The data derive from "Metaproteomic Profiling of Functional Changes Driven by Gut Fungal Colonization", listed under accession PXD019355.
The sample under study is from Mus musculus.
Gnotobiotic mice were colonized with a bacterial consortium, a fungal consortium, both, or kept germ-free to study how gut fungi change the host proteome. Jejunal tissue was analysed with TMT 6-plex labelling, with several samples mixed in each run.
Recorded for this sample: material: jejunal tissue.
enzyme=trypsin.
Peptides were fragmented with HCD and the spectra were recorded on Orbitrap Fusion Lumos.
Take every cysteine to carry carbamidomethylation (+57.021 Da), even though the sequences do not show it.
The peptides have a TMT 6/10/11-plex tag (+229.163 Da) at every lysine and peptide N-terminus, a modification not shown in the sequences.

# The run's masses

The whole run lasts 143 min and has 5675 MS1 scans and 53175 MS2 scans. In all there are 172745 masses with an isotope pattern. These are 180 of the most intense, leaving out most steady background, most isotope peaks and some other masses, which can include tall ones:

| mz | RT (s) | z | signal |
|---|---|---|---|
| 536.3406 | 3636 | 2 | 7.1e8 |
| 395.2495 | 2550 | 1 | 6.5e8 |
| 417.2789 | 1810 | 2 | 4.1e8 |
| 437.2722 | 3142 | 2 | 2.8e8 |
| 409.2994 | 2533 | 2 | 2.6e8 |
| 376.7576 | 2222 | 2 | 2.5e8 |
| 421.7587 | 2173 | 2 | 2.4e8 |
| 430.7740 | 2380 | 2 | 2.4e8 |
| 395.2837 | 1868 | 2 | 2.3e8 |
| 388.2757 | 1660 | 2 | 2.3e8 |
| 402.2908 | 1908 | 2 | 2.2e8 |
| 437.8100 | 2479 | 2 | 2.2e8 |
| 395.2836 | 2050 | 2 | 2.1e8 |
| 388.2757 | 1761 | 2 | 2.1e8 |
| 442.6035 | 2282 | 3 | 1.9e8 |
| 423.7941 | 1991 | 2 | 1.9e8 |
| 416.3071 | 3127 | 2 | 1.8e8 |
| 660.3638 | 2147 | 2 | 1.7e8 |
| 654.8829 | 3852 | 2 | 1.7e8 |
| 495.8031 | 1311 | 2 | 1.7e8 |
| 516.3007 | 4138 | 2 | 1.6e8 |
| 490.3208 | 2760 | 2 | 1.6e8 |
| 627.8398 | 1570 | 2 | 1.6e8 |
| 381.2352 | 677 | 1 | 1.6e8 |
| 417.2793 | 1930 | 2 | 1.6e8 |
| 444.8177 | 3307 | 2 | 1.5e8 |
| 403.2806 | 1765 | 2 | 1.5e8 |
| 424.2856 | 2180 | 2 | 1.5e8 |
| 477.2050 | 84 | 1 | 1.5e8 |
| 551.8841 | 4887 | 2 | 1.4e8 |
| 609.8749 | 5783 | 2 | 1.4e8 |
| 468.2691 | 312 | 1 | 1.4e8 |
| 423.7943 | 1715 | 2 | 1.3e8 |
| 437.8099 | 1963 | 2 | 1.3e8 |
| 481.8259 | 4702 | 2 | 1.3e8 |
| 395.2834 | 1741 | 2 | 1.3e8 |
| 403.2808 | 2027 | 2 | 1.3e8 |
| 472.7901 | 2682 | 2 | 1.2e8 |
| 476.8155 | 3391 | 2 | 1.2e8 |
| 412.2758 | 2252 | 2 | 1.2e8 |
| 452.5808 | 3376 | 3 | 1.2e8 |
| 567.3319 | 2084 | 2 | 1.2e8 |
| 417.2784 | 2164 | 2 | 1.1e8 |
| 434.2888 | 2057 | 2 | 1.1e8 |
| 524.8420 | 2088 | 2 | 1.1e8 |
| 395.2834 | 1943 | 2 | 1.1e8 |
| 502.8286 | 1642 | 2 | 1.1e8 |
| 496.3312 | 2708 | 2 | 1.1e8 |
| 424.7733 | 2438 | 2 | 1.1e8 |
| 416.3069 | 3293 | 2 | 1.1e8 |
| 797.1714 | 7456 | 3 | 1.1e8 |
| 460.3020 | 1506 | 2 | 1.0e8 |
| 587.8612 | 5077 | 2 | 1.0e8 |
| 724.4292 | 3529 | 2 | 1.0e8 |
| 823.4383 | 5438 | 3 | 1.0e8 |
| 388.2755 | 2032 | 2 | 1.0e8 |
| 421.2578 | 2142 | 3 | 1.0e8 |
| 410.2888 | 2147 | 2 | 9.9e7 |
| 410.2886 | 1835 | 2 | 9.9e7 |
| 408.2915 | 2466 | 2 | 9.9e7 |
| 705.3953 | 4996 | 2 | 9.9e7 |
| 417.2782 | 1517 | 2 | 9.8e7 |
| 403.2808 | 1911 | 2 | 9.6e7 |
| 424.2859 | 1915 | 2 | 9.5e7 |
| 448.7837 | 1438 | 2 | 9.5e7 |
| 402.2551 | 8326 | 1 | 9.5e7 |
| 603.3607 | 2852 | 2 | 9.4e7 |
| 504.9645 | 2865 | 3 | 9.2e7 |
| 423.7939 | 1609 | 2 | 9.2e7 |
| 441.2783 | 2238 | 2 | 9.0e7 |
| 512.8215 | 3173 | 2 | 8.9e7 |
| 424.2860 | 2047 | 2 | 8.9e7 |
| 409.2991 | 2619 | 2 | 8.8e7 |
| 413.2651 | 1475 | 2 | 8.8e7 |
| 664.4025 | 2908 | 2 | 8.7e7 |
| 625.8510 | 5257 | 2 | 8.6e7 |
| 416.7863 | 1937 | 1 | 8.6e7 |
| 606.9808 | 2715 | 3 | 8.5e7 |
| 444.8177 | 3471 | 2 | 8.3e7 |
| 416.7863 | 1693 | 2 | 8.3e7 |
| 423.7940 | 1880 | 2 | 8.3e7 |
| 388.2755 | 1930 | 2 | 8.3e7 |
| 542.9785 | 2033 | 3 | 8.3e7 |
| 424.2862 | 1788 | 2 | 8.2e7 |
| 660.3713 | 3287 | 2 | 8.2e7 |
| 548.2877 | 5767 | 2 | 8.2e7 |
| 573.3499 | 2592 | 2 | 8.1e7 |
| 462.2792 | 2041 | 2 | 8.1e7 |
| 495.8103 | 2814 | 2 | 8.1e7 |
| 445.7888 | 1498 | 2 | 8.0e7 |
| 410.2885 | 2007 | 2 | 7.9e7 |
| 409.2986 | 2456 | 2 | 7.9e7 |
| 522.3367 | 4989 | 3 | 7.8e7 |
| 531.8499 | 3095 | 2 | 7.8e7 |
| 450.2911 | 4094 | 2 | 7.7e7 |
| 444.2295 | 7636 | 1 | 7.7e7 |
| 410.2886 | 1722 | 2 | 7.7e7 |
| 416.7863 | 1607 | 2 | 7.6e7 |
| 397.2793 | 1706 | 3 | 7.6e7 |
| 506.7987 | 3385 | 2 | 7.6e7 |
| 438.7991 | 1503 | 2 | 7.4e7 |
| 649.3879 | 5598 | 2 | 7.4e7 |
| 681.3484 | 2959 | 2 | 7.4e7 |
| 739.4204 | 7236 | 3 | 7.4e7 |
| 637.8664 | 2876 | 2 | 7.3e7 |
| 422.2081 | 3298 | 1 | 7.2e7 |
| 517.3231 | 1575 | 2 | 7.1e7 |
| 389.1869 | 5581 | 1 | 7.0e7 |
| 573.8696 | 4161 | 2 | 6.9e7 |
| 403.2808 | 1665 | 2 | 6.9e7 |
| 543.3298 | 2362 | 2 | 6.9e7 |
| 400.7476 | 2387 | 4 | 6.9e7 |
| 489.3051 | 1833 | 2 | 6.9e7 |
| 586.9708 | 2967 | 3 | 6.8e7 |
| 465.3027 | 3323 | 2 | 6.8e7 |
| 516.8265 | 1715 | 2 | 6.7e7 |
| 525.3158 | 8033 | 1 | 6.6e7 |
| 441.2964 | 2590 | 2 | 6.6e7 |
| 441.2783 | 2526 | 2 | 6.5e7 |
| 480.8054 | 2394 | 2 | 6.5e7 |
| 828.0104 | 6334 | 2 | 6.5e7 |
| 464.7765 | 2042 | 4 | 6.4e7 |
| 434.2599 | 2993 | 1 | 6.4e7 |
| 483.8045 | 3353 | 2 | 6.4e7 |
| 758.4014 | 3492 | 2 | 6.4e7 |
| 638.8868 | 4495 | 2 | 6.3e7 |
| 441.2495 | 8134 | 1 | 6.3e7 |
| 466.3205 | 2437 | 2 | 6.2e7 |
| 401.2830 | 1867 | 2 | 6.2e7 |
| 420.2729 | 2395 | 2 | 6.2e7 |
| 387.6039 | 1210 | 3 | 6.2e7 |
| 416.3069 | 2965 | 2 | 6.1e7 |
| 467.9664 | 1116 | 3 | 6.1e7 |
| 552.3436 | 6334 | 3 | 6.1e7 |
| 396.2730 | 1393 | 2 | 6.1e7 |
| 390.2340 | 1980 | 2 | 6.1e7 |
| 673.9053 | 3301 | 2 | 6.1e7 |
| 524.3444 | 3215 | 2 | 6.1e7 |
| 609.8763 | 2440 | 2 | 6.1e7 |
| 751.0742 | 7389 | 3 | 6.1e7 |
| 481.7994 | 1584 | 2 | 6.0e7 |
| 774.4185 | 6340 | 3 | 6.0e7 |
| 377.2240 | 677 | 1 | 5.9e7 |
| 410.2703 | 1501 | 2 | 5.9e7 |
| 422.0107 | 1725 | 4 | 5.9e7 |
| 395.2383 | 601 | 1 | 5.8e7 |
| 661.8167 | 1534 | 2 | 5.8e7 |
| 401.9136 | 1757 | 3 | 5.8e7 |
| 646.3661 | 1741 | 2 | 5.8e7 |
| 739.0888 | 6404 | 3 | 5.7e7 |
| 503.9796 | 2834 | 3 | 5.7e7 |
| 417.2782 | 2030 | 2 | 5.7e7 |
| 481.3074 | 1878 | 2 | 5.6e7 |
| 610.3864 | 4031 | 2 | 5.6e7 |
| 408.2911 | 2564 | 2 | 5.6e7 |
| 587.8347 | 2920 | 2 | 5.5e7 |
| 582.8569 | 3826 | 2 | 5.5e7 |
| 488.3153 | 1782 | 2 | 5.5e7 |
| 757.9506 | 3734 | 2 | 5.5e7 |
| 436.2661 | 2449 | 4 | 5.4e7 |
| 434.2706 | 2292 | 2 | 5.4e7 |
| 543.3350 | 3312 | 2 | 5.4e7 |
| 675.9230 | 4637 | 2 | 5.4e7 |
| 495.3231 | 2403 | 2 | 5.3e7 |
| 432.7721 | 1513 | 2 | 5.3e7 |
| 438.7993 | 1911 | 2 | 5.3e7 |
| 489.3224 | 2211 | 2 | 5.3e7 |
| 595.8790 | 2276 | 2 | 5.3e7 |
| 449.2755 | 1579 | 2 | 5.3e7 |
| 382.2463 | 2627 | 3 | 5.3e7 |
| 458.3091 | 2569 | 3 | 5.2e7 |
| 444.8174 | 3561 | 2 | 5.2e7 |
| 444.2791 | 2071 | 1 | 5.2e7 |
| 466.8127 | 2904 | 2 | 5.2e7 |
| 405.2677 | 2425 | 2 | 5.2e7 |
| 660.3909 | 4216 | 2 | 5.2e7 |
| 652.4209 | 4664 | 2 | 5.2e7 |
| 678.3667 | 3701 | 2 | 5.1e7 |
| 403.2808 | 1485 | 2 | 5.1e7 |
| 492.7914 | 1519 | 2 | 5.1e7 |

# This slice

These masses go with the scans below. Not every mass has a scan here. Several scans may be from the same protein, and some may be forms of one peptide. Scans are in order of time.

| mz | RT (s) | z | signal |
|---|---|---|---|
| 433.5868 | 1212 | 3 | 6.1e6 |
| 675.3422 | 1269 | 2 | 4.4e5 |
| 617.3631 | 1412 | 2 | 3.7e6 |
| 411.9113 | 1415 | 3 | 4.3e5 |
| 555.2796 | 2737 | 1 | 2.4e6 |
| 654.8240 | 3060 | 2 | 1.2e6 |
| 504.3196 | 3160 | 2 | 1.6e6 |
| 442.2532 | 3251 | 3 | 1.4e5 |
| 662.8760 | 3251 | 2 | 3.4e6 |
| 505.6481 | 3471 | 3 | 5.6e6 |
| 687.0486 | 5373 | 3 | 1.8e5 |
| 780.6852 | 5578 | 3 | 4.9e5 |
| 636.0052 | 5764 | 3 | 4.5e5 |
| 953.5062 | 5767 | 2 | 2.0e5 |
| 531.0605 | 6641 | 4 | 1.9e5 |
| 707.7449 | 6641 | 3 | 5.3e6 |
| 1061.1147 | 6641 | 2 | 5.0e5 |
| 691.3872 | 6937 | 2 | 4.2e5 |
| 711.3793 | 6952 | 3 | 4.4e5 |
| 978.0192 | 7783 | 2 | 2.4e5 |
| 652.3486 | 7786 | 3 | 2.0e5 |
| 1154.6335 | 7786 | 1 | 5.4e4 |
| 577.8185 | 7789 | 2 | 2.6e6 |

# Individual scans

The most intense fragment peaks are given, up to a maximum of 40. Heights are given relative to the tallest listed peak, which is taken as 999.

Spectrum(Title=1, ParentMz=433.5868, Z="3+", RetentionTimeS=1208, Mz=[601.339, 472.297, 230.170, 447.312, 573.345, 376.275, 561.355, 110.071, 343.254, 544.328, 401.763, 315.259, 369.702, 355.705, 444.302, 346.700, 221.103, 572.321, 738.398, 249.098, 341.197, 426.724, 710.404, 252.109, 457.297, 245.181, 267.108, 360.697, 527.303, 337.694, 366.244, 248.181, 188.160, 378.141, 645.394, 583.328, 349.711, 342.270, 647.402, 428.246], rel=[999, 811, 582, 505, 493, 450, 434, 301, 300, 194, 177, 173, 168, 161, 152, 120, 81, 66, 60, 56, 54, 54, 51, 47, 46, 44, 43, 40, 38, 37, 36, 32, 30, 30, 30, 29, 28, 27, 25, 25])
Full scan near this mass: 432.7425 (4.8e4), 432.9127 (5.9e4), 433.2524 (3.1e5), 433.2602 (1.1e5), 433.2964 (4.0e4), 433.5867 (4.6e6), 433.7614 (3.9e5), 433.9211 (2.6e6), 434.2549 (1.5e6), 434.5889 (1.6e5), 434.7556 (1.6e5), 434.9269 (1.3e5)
Rank 1: IEEHNAK
P(correct): 99%
Protein: Ketohexokinase (Khk, P97328)
Interpreted peaks:
110.071,imm. H
230.170,intact tag
249.098,int EH-H2O
252.109,int HN
267.108,int EH
315.259,a1
341.197,y4-NH3²⁺
343.254,b1
349.711,y4²⁺
360.697,b4-H2O²⁺
369.702,b4²⁺
376.275,y1
426.724,b5²⁺
444.302,a2
447.312,y2
472.297,b2
544.328,y3-NH3
561.355,y3
573.345,a3
583.328,b3-H2O
601.339,b3
710.404,a4
738.398,b4

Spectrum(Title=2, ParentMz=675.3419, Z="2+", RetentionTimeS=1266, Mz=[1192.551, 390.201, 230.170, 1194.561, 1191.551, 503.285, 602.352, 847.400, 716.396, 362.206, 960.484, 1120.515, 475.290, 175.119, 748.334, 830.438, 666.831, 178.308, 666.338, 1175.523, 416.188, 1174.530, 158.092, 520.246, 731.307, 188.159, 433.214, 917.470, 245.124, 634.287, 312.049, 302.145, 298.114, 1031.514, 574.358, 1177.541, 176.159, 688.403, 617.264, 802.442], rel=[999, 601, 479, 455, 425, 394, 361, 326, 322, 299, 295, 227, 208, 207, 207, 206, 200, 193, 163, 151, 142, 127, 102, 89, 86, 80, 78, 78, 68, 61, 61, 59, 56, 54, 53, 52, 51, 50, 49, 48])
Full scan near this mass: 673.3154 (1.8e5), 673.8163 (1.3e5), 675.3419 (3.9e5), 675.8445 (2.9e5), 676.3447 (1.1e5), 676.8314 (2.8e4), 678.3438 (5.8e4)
Rank 1: CIVNNSNGSR
P(correct): 99%
Protein: Ketohexokinase (Khk, P97328)
Interpreted peaks:
158.092,y1-NH3
175.119,y1
230.170,intact tag
245.124,y2-NH3
302.145,y3-NH3
362.206,a1
390.201,b1
416.188,y4-NH3
433.214,y4
475.290,a2
503.285,b2
520.246,y5
574.358,a3
602.352,b3
617.264,y6-NH3
634.287,y6
666.338,precursor-H2O²⁺
666.831,precursor-NH3²⁺
688.403,a4
716.396,b4
731.307,y7-NH3
748.334,y7
802.442,a5
830.438,b5
847.400,y8
917.470,b6
960.484,y9
1031.514,b7

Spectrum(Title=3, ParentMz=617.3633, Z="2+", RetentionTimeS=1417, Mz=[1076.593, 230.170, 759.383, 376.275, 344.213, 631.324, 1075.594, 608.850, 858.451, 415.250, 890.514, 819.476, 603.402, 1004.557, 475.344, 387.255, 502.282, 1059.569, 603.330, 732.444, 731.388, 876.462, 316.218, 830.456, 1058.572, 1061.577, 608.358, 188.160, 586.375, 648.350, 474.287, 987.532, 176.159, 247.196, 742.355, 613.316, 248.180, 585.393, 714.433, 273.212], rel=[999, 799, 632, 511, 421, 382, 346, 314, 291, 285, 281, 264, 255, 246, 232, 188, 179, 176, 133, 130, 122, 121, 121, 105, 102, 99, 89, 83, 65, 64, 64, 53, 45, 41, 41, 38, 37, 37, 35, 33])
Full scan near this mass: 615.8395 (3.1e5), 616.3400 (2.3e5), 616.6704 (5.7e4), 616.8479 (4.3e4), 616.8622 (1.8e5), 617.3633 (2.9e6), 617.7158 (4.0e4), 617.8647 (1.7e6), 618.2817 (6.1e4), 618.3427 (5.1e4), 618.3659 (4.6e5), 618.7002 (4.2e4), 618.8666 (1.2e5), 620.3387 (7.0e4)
Rank 1: NASEQVK
P(correct): 99%
Protein: Ketohexokinase (Khk, P97328)
Interpreted peaks:
230.170,intact tag
316.218,a1
344.213,b1
376.275,y1
387.255,a2
415.250,b2
474.287,a3
475.344,y2
502.282,b3
585.393,y3-H2O
586.375,y3-NH3
603.330,a4
603.402,y3
608.358,precursor-H2O²⁺
608.850,precursor-NH3²⁺
613.316,b4-H2O
631.324,b4
714.433,y4-H2O
731.388,a5
732.444,y4
742.355,b5-NH3
759.383,b5
819.476,y5
830.456,a6
858.451,b6
890.514,y6

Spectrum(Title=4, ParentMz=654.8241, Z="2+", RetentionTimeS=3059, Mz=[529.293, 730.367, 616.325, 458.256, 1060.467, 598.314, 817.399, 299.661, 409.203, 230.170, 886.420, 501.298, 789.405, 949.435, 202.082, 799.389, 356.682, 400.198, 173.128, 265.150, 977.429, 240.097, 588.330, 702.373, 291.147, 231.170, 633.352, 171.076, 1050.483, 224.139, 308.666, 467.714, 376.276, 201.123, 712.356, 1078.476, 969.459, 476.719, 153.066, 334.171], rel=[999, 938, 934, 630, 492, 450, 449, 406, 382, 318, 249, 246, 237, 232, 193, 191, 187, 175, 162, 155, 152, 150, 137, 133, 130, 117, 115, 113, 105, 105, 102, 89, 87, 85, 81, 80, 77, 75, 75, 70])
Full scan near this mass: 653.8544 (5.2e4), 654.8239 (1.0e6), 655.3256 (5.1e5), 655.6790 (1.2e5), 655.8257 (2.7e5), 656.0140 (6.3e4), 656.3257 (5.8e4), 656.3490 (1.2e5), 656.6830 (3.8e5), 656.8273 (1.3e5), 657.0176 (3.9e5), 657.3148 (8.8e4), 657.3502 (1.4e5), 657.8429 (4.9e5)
Rank 1: GGNASNSCTVL
P(correct): 99%
Protein: Ketohexokinase (Khk, P97328)
Interpreted peaks:
173.128,int TV-CO
201.123,int TV
202.082,int SN
230.170,intact tag
231.170,y2
458.256,b3
501.298,a4
529.293,b4
588.330,a5
598.314,b5-H2O
616.325,b5
702.373,a6
712.356,b6-H2O
730.367,b6
789.405,a7
799.389,b7-H2O
817.399,b7
949.435,a8
977.429,b8
1050.483,a9
1060.467,b9-H2O
1078.476,b9

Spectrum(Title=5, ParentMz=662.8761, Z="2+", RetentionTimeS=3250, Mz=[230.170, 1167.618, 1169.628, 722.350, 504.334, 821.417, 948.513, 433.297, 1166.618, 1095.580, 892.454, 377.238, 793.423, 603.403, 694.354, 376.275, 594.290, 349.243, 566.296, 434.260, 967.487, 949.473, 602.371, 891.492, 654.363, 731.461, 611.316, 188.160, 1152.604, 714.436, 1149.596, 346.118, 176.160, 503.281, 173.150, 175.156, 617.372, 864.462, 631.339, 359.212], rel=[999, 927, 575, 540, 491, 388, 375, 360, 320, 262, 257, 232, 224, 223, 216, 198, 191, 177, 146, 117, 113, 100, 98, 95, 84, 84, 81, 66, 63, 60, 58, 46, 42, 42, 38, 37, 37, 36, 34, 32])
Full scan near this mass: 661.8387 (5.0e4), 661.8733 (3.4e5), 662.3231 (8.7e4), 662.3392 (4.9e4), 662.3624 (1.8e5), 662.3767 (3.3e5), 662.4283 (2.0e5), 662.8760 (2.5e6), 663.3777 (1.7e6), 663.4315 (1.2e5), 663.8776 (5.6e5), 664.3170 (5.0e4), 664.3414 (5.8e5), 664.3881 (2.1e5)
Rank 1: FGCQVAGK
P(correct): 99%
Protein: Ketohexokinase (Khk, P97328)
Interpreted peaks:
230.170,intact tag
346.118,int GCQ
349.243,a1
376.275,y1
377.238,b1
433.297,y2
434.260,b2
504.334,y3
566.296,a3
594.290,b3
603.403,y4
654.363,precursor-NH3²⁺
694.354,a4
714.436,y5-NH3
722.350,b4
731.461,y5
793.423,a5
821.417,b5
864.462,a6
891.492,y6
892.454,b6
948.513,y7
949.473,b7

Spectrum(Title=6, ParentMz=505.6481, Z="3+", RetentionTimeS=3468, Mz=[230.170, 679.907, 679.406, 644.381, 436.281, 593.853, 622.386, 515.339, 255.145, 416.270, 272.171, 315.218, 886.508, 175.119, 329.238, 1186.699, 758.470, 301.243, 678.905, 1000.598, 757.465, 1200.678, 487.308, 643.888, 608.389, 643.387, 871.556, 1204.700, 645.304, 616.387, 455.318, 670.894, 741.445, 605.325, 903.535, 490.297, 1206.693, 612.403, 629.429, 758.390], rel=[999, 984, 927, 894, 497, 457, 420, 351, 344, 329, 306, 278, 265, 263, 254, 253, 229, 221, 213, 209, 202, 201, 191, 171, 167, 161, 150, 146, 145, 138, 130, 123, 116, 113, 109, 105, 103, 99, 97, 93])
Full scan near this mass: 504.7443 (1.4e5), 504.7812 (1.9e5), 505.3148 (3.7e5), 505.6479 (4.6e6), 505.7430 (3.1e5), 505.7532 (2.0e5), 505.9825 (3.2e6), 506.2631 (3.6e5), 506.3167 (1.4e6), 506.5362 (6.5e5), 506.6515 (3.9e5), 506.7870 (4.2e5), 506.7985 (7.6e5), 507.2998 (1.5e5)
Rank 1: VSVEIEKPR
P(correct): 99%
Protein: Ketohexokinase (Khk, P97328)
Interpreted peaks:
175.119,y1
230.170,intact tag
255.145,y2-NH3
272.171,y2
301.243,a1
315.218,y3²⁺
329.238,b1
416.270,b2
436.281,y5²⁺
455.318,int KP
487.308,int EK
515.339,b3
593.853,y8²⁺
612.403,y3-NH3
616.387,a4
622.386,b7²⁺
629.429,y3
644.381,b4
741.445,y4-NH3
757.465,b5
758.470,y4
871.556,y5
886.508,b6
1000.598,y6
1186.699,y8

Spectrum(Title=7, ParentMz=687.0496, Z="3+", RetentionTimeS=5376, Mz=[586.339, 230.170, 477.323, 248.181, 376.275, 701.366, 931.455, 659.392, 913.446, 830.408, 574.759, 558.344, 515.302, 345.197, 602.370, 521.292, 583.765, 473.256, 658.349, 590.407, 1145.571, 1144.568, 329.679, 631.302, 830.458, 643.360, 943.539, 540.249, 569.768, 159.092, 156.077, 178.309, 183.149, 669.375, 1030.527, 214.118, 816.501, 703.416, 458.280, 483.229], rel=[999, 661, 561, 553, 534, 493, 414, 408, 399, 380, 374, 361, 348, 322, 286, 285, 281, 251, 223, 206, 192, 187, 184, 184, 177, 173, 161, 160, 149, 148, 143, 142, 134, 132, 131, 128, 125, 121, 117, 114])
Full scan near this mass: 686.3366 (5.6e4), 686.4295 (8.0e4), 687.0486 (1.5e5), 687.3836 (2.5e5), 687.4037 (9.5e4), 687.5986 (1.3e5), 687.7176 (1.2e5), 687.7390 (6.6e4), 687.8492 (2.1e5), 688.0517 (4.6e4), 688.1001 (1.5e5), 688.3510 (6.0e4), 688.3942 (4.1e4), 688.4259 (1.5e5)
Rank 1: DQLDETVNVEPLTK
P(correct): 99%
Protein: Dynactin subunit 1 (Dctn1, O08788)
Interpreted peaks:
214.118,int VN
230.170,intact tag
345.197,b1
376.275,y1
473.256,b2
477.323,y2
558.344,a3
586.339,b3
590.407,y3
701.366,b4
816.501,y5
830.408,b5
913.446,b6-H2O
931.455,b6
1030.527,b7
1144.568,b8
1145.571,b8+i

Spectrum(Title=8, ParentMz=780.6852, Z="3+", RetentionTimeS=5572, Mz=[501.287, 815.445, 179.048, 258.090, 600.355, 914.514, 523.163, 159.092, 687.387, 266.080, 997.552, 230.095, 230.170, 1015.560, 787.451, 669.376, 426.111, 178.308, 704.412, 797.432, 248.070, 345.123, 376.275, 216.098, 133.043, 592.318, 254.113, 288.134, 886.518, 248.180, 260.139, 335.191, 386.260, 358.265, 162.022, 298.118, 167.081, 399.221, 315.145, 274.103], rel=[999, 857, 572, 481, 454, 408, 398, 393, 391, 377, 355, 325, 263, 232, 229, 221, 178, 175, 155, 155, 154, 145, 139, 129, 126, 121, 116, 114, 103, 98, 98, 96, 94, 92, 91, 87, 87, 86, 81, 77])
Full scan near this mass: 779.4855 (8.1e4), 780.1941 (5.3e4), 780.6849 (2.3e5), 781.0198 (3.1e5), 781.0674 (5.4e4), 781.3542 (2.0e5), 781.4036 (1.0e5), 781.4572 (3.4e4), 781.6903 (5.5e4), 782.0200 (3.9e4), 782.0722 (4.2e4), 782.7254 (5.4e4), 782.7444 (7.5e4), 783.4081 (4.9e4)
Rank 1: GVDVSQVTWQSQGDTPCSC
P(correct): 99%
Protein: Ketohexokinase (Khk, P97328)
Interpreted peaks:
133.043,imm. C(cam)
159.092,imm. W
179.048,y1
216.098,int SQ
230.095,int PC-CO
230.170,intact tag
248.070,y2-H2O
258.090,int PC
260.139,int TW-CO
266.080,y2
274.103,int GDT
288.134,int TW
315.145,int WQ
345.123,int PCS
358.265,a2
386.260,b2
426.111,y3
501.287,b3
523.163,y4
600.355,b4
669.376,b5-H2O
687.387,b5
787.451,a6
797.432,b6-H2O
815.445,b6
886.518,a7
914.514,b7
997.552,b8-H2O
1015.560,b8

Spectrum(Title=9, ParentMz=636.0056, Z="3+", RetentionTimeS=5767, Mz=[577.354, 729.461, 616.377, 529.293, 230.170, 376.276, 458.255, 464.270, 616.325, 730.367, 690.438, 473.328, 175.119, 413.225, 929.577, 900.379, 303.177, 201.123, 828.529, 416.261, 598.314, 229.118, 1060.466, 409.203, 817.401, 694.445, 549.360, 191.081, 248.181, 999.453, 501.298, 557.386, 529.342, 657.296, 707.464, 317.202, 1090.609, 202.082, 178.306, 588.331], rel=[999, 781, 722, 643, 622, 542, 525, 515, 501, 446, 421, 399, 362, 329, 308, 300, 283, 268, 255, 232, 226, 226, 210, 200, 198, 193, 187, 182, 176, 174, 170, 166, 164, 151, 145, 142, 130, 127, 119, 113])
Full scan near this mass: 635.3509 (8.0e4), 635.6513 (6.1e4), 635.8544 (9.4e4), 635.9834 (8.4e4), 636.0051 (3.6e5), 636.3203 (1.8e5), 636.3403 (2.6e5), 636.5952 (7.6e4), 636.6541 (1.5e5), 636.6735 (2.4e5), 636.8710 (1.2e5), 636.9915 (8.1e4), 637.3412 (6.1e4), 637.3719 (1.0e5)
Relative to scan 4, the neutral mass is about 597.36 Da heavier. The peaks in common include that scan's b3, b4, b5, b6 and b7. Shifted by that mass: that scan's y2 to 828.529 (y8 here).
Rank 1: GGNASNSCTVLSLLGAR
P(correct): 99%
Protein: Ketohexokinase (Khk, P97328)
Interpreted peaks:
175.119,y1
201.123,int TV
202.082,int SN
230.170,intact tag
303.177,y3
416.261,y4
458.255,b3
501.298,a4
529.293,b4
529.342,y5
588.331,a5
598.314,b5-H2O
616.325,b5
616.377,y6
729.461,y7
730.367,b6
817.401,b7
828.529,y8
929.577,y9
1060.466,b9-H2O

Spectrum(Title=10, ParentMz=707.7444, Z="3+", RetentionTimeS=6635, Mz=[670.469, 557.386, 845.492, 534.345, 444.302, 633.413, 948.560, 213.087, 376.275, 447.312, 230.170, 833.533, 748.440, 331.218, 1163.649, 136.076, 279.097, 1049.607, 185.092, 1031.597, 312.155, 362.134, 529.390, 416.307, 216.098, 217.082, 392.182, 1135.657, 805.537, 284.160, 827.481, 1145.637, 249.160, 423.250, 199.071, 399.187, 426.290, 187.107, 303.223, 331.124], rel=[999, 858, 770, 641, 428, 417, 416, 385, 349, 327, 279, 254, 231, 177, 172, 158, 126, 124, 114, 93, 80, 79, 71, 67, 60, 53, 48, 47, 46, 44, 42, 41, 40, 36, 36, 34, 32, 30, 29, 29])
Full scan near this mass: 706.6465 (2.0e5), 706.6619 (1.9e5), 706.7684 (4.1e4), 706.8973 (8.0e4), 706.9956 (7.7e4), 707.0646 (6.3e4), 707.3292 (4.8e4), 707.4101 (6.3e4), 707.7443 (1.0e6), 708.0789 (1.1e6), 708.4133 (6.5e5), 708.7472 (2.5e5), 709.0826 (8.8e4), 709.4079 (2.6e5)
Rank 1: TIILYDTNLPDVSAK
P(correct): 99%
Protein: Ketohexokinase (Khk, P97328)
Interpreted peaks:
136.076,imm. Y
185.092,int PD-CO
187.107,int VS
199.071,int DT-H2O
213.087,int PD
216.098,int TN
217.082,int DT
230.170,intact tag
279.097,int YD
303.223,a1
312.155,int PDV
331.124,int DTN
331.218,b1
376.275,y1
392.182,int LYD
399.187,int PDVS
416.307,a2
423.250,y6²⁺
426.290,b2-H2O
444.302,b2
447.312,y2
529.390,a3
534.345,y3
557.386,b3
633.413,y4
670.469,b4
748.440,y5
805.537,a5
827.481,y6-H2O
833.533,b5
845.492,y6
948.560,b6
1031.597,b7-H2O
1049.607,b7
1135.657,a8
1145.637,b8-H2O
1163.649,b8

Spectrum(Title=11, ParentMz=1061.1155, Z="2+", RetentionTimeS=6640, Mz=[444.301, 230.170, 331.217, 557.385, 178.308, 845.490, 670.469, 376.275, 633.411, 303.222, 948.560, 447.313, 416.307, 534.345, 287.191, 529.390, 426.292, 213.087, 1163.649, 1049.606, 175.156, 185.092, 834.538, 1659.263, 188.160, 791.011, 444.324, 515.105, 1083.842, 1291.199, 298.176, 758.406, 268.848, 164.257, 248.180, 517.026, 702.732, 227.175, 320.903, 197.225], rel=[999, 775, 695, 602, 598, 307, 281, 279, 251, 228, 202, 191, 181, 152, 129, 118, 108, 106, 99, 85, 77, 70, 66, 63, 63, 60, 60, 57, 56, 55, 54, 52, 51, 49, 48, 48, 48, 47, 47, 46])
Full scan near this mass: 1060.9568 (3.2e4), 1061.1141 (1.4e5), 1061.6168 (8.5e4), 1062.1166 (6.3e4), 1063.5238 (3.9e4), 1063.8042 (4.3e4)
The same neutral mass as scan 10, at another charge and at about the same time. Shared peaks include that scan's b6, b7, b8, y1, y2, y3, y4 and y6.
Rank 1: TIILYDTNLPDVSAK
P(correct): 99%
Protein: Ketohexokinase (Khk, P97328)
Interpreted peaks:
185.092,int PD-CO
213.087,int PD
227.175,int II
230.170,intact tag
303.222,a1
331.217,b1
376.275,y1
416.307,a2
426.292,b2-H2O
444.301,b2
447.313,y2
529.390,a3
534.345,y3
557.385,b3
633.411,y4
670.469,b4
845.490,y6
948.560,b6
1049.606,b7
1163.649,b8

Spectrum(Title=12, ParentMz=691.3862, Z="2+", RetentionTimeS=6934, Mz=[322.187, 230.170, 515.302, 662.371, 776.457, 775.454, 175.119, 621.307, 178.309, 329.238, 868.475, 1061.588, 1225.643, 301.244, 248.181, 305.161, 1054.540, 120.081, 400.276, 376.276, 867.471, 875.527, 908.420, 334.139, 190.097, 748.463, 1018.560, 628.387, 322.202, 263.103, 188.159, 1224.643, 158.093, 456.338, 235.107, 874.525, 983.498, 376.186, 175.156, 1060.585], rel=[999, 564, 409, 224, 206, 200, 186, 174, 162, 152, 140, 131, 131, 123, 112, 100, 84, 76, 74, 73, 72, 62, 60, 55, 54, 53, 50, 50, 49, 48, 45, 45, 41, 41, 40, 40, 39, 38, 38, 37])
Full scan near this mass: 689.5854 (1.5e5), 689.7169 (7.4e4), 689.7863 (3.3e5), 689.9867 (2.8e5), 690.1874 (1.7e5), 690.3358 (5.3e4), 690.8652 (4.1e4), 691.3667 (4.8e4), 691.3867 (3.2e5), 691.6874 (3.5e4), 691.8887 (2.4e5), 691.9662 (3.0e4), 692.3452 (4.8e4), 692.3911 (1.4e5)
Rank 1: VADFLVADFR
P(correct): 99%
Protein: Ketohexokinase (Khk, P97328)
Interpreted peaks:
120.081,imm. F
158.093,y1-NH3
175.119,y1
230.170,intact tag
235.107,int DF-CO
263.103,int DF
301.244,a1
305.161,y2-NH3
322.187,y2
329.238,b1
334.139,int ADF
376.186,int DFL
400.276,b2
515.302,b3
662.371,b4
775.454,b5
867.471,y7
874.525,b6
1060.585,b8

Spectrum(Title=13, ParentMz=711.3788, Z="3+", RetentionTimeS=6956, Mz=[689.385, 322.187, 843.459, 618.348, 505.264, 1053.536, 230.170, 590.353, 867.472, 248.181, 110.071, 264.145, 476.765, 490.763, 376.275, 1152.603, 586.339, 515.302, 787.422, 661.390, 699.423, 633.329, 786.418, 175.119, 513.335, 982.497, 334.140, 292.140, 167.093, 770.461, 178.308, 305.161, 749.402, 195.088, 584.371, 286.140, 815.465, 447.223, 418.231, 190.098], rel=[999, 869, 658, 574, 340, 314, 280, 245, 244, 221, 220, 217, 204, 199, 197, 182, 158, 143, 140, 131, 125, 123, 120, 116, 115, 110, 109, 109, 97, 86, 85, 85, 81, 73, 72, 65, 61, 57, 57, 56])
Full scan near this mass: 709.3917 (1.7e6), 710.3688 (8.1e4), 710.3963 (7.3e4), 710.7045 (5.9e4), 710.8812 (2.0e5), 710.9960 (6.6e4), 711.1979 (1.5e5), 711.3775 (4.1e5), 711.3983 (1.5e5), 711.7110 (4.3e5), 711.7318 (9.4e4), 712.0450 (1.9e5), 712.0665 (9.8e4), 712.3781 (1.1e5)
Against scan 12, the neutral mass is about 750.36 Da heavier. The peaks in common include scan 12's y1, y2 and y7.
Rank 1: MGSLAPGHVADFLVADFR
P(correct): 99%
Protein: Ketohexokinase (Khk, P97328)
Interpreted peaks:
110.071,imm. H
167.093,int GH-CO
175.119,y1
195.088,int GH
230.170,intact tag
286.140,int VAD
292.140,int PGH
305.161,y2-NH3
322.187,y2
334.140,int ADF
418.231,b2
447.223,int ADFL
490.763,b8²⁺
505.264,b3
590.353,a4
618.348,b4
633.329,b11²⁺
661.390,a5
689.385,b5
815.465,a7
843.459,b7
867.472,y7
982.497,y8
1053.536,y9
1152.603,y10

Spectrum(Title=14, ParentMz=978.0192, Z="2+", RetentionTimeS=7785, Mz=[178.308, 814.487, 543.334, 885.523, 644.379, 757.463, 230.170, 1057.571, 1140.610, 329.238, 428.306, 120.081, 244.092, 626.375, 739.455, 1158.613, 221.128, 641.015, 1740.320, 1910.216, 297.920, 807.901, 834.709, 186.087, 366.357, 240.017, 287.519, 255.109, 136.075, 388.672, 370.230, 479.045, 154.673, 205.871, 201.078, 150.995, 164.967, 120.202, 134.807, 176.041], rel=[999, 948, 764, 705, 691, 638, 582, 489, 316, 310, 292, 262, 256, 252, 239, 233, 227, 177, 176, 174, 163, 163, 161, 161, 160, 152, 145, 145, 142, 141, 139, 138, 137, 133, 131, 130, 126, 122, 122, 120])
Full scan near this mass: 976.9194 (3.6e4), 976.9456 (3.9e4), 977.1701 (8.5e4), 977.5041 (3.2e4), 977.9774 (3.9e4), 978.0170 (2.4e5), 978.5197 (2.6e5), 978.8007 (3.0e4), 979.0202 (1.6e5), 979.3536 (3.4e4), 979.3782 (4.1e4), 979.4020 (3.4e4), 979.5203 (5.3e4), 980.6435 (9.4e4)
Rank 1: VVDTLGAGDTFNASVIF
P(correct): 99%
Protein: Ketohexokinase (Khk, P97328)
Interpreted peaks:
120.081,imm. F
186.087,int NA
230.170,intact tag
244.092,int AGD
329.238,b1
428.306,b2
543.334,b3
626.375,b4-H2O
644.379,b4
739.455,b5-H2O
757.463,b5
814.487,b6
885.523,b7
1057.571,b9
1140.610,b10-H2O
1158.613,b10

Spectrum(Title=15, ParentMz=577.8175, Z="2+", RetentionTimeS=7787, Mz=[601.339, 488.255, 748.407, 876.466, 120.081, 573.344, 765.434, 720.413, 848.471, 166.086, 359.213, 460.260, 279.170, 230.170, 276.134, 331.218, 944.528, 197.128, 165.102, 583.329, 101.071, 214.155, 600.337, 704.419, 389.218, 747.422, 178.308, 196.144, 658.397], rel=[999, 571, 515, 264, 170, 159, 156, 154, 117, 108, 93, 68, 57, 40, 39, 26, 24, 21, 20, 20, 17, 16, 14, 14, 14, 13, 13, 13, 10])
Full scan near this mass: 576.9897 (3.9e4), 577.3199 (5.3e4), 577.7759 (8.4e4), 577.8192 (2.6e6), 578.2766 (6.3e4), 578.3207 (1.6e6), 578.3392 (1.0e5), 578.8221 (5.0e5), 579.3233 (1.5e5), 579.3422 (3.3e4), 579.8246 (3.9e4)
Rank 1: EELFQLF
P(correct): 99%
Protein: Ketohexokinase (Khk, P97328)
Interpreted peaks:
101.071,imm. Q
120.081,imm. F
166.086,y1
230.170,intact tag
276.134,int FQ
279.170,y2
331.218,a1
359.213,b1
389.218,y3-H2O
460.260,a2
488.255,b2
573.344,a3
583.329,b3-H2O
601.339,b3
720.413,a4
748.407,b4
848.471,a5
876.466,b5

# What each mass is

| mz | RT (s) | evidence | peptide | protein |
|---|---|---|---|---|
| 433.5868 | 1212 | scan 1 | IEEHNAK | Khk |
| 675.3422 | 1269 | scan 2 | CIVNNSNGSR | Khk |
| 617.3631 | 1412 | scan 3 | NASEQVK | Khk |
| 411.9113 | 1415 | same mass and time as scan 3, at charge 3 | NASEQVK | Khk |
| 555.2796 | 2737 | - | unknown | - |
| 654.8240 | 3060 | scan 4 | GGNASNSCTVL | Khk |
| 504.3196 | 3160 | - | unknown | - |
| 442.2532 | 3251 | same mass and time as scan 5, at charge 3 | FGCQVAGK | Khk |
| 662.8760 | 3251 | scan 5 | FGCQVAGK | Khk |
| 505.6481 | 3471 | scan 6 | VSVEIEKPR | Khk |
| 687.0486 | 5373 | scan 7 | DQLDETVNVEPLTK | Dctn1 |
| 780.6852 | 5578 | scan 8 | GVDVSQVTWQSQGDTPCSC | Khk |
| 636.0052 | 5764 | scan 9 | GGNASNSCTVLSLLGAR | Khk |
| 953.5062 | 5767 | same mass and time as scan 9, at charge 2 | GGNASNSCTVLSLLGAR | Khk |
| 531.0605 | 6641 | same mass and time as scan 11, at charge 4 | TIILYDTNLPDVSAK | Khk |
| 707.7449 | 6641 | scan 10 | TIILYDTNLPDVSAK | Khk |
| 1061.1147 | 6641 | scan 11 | TIILYDTNLPDVSAK | Khk |
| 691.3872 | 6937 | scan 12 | VADFLVADFR | Khk |
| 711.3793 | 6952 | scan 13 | MGSLAPGHVADFLVADFR | Khk |
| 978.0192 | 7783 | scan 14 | VVDTLGAGDTFNASVIF | Khk |
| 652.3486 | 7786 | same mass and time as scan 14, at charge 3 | VVDTLGAGDTFNASVIF | Khk |
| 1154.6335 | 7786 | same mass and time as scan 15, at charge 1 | EELFQLF | Khk |
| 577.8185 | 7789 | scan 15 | EELFQLF | Khk |

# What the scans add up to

- Scans 1, 2, 3, 4, 5, 6, 8, 9, 10, 11, 12, 13, 14 and 15: 13 peptides of Ketohexokinase (Khk, P97328). These scans cover residues 40-56, 60-77, 80-123, 142-148, 153-159, 168-183, 250-266 and 280-287 of its 298 residues.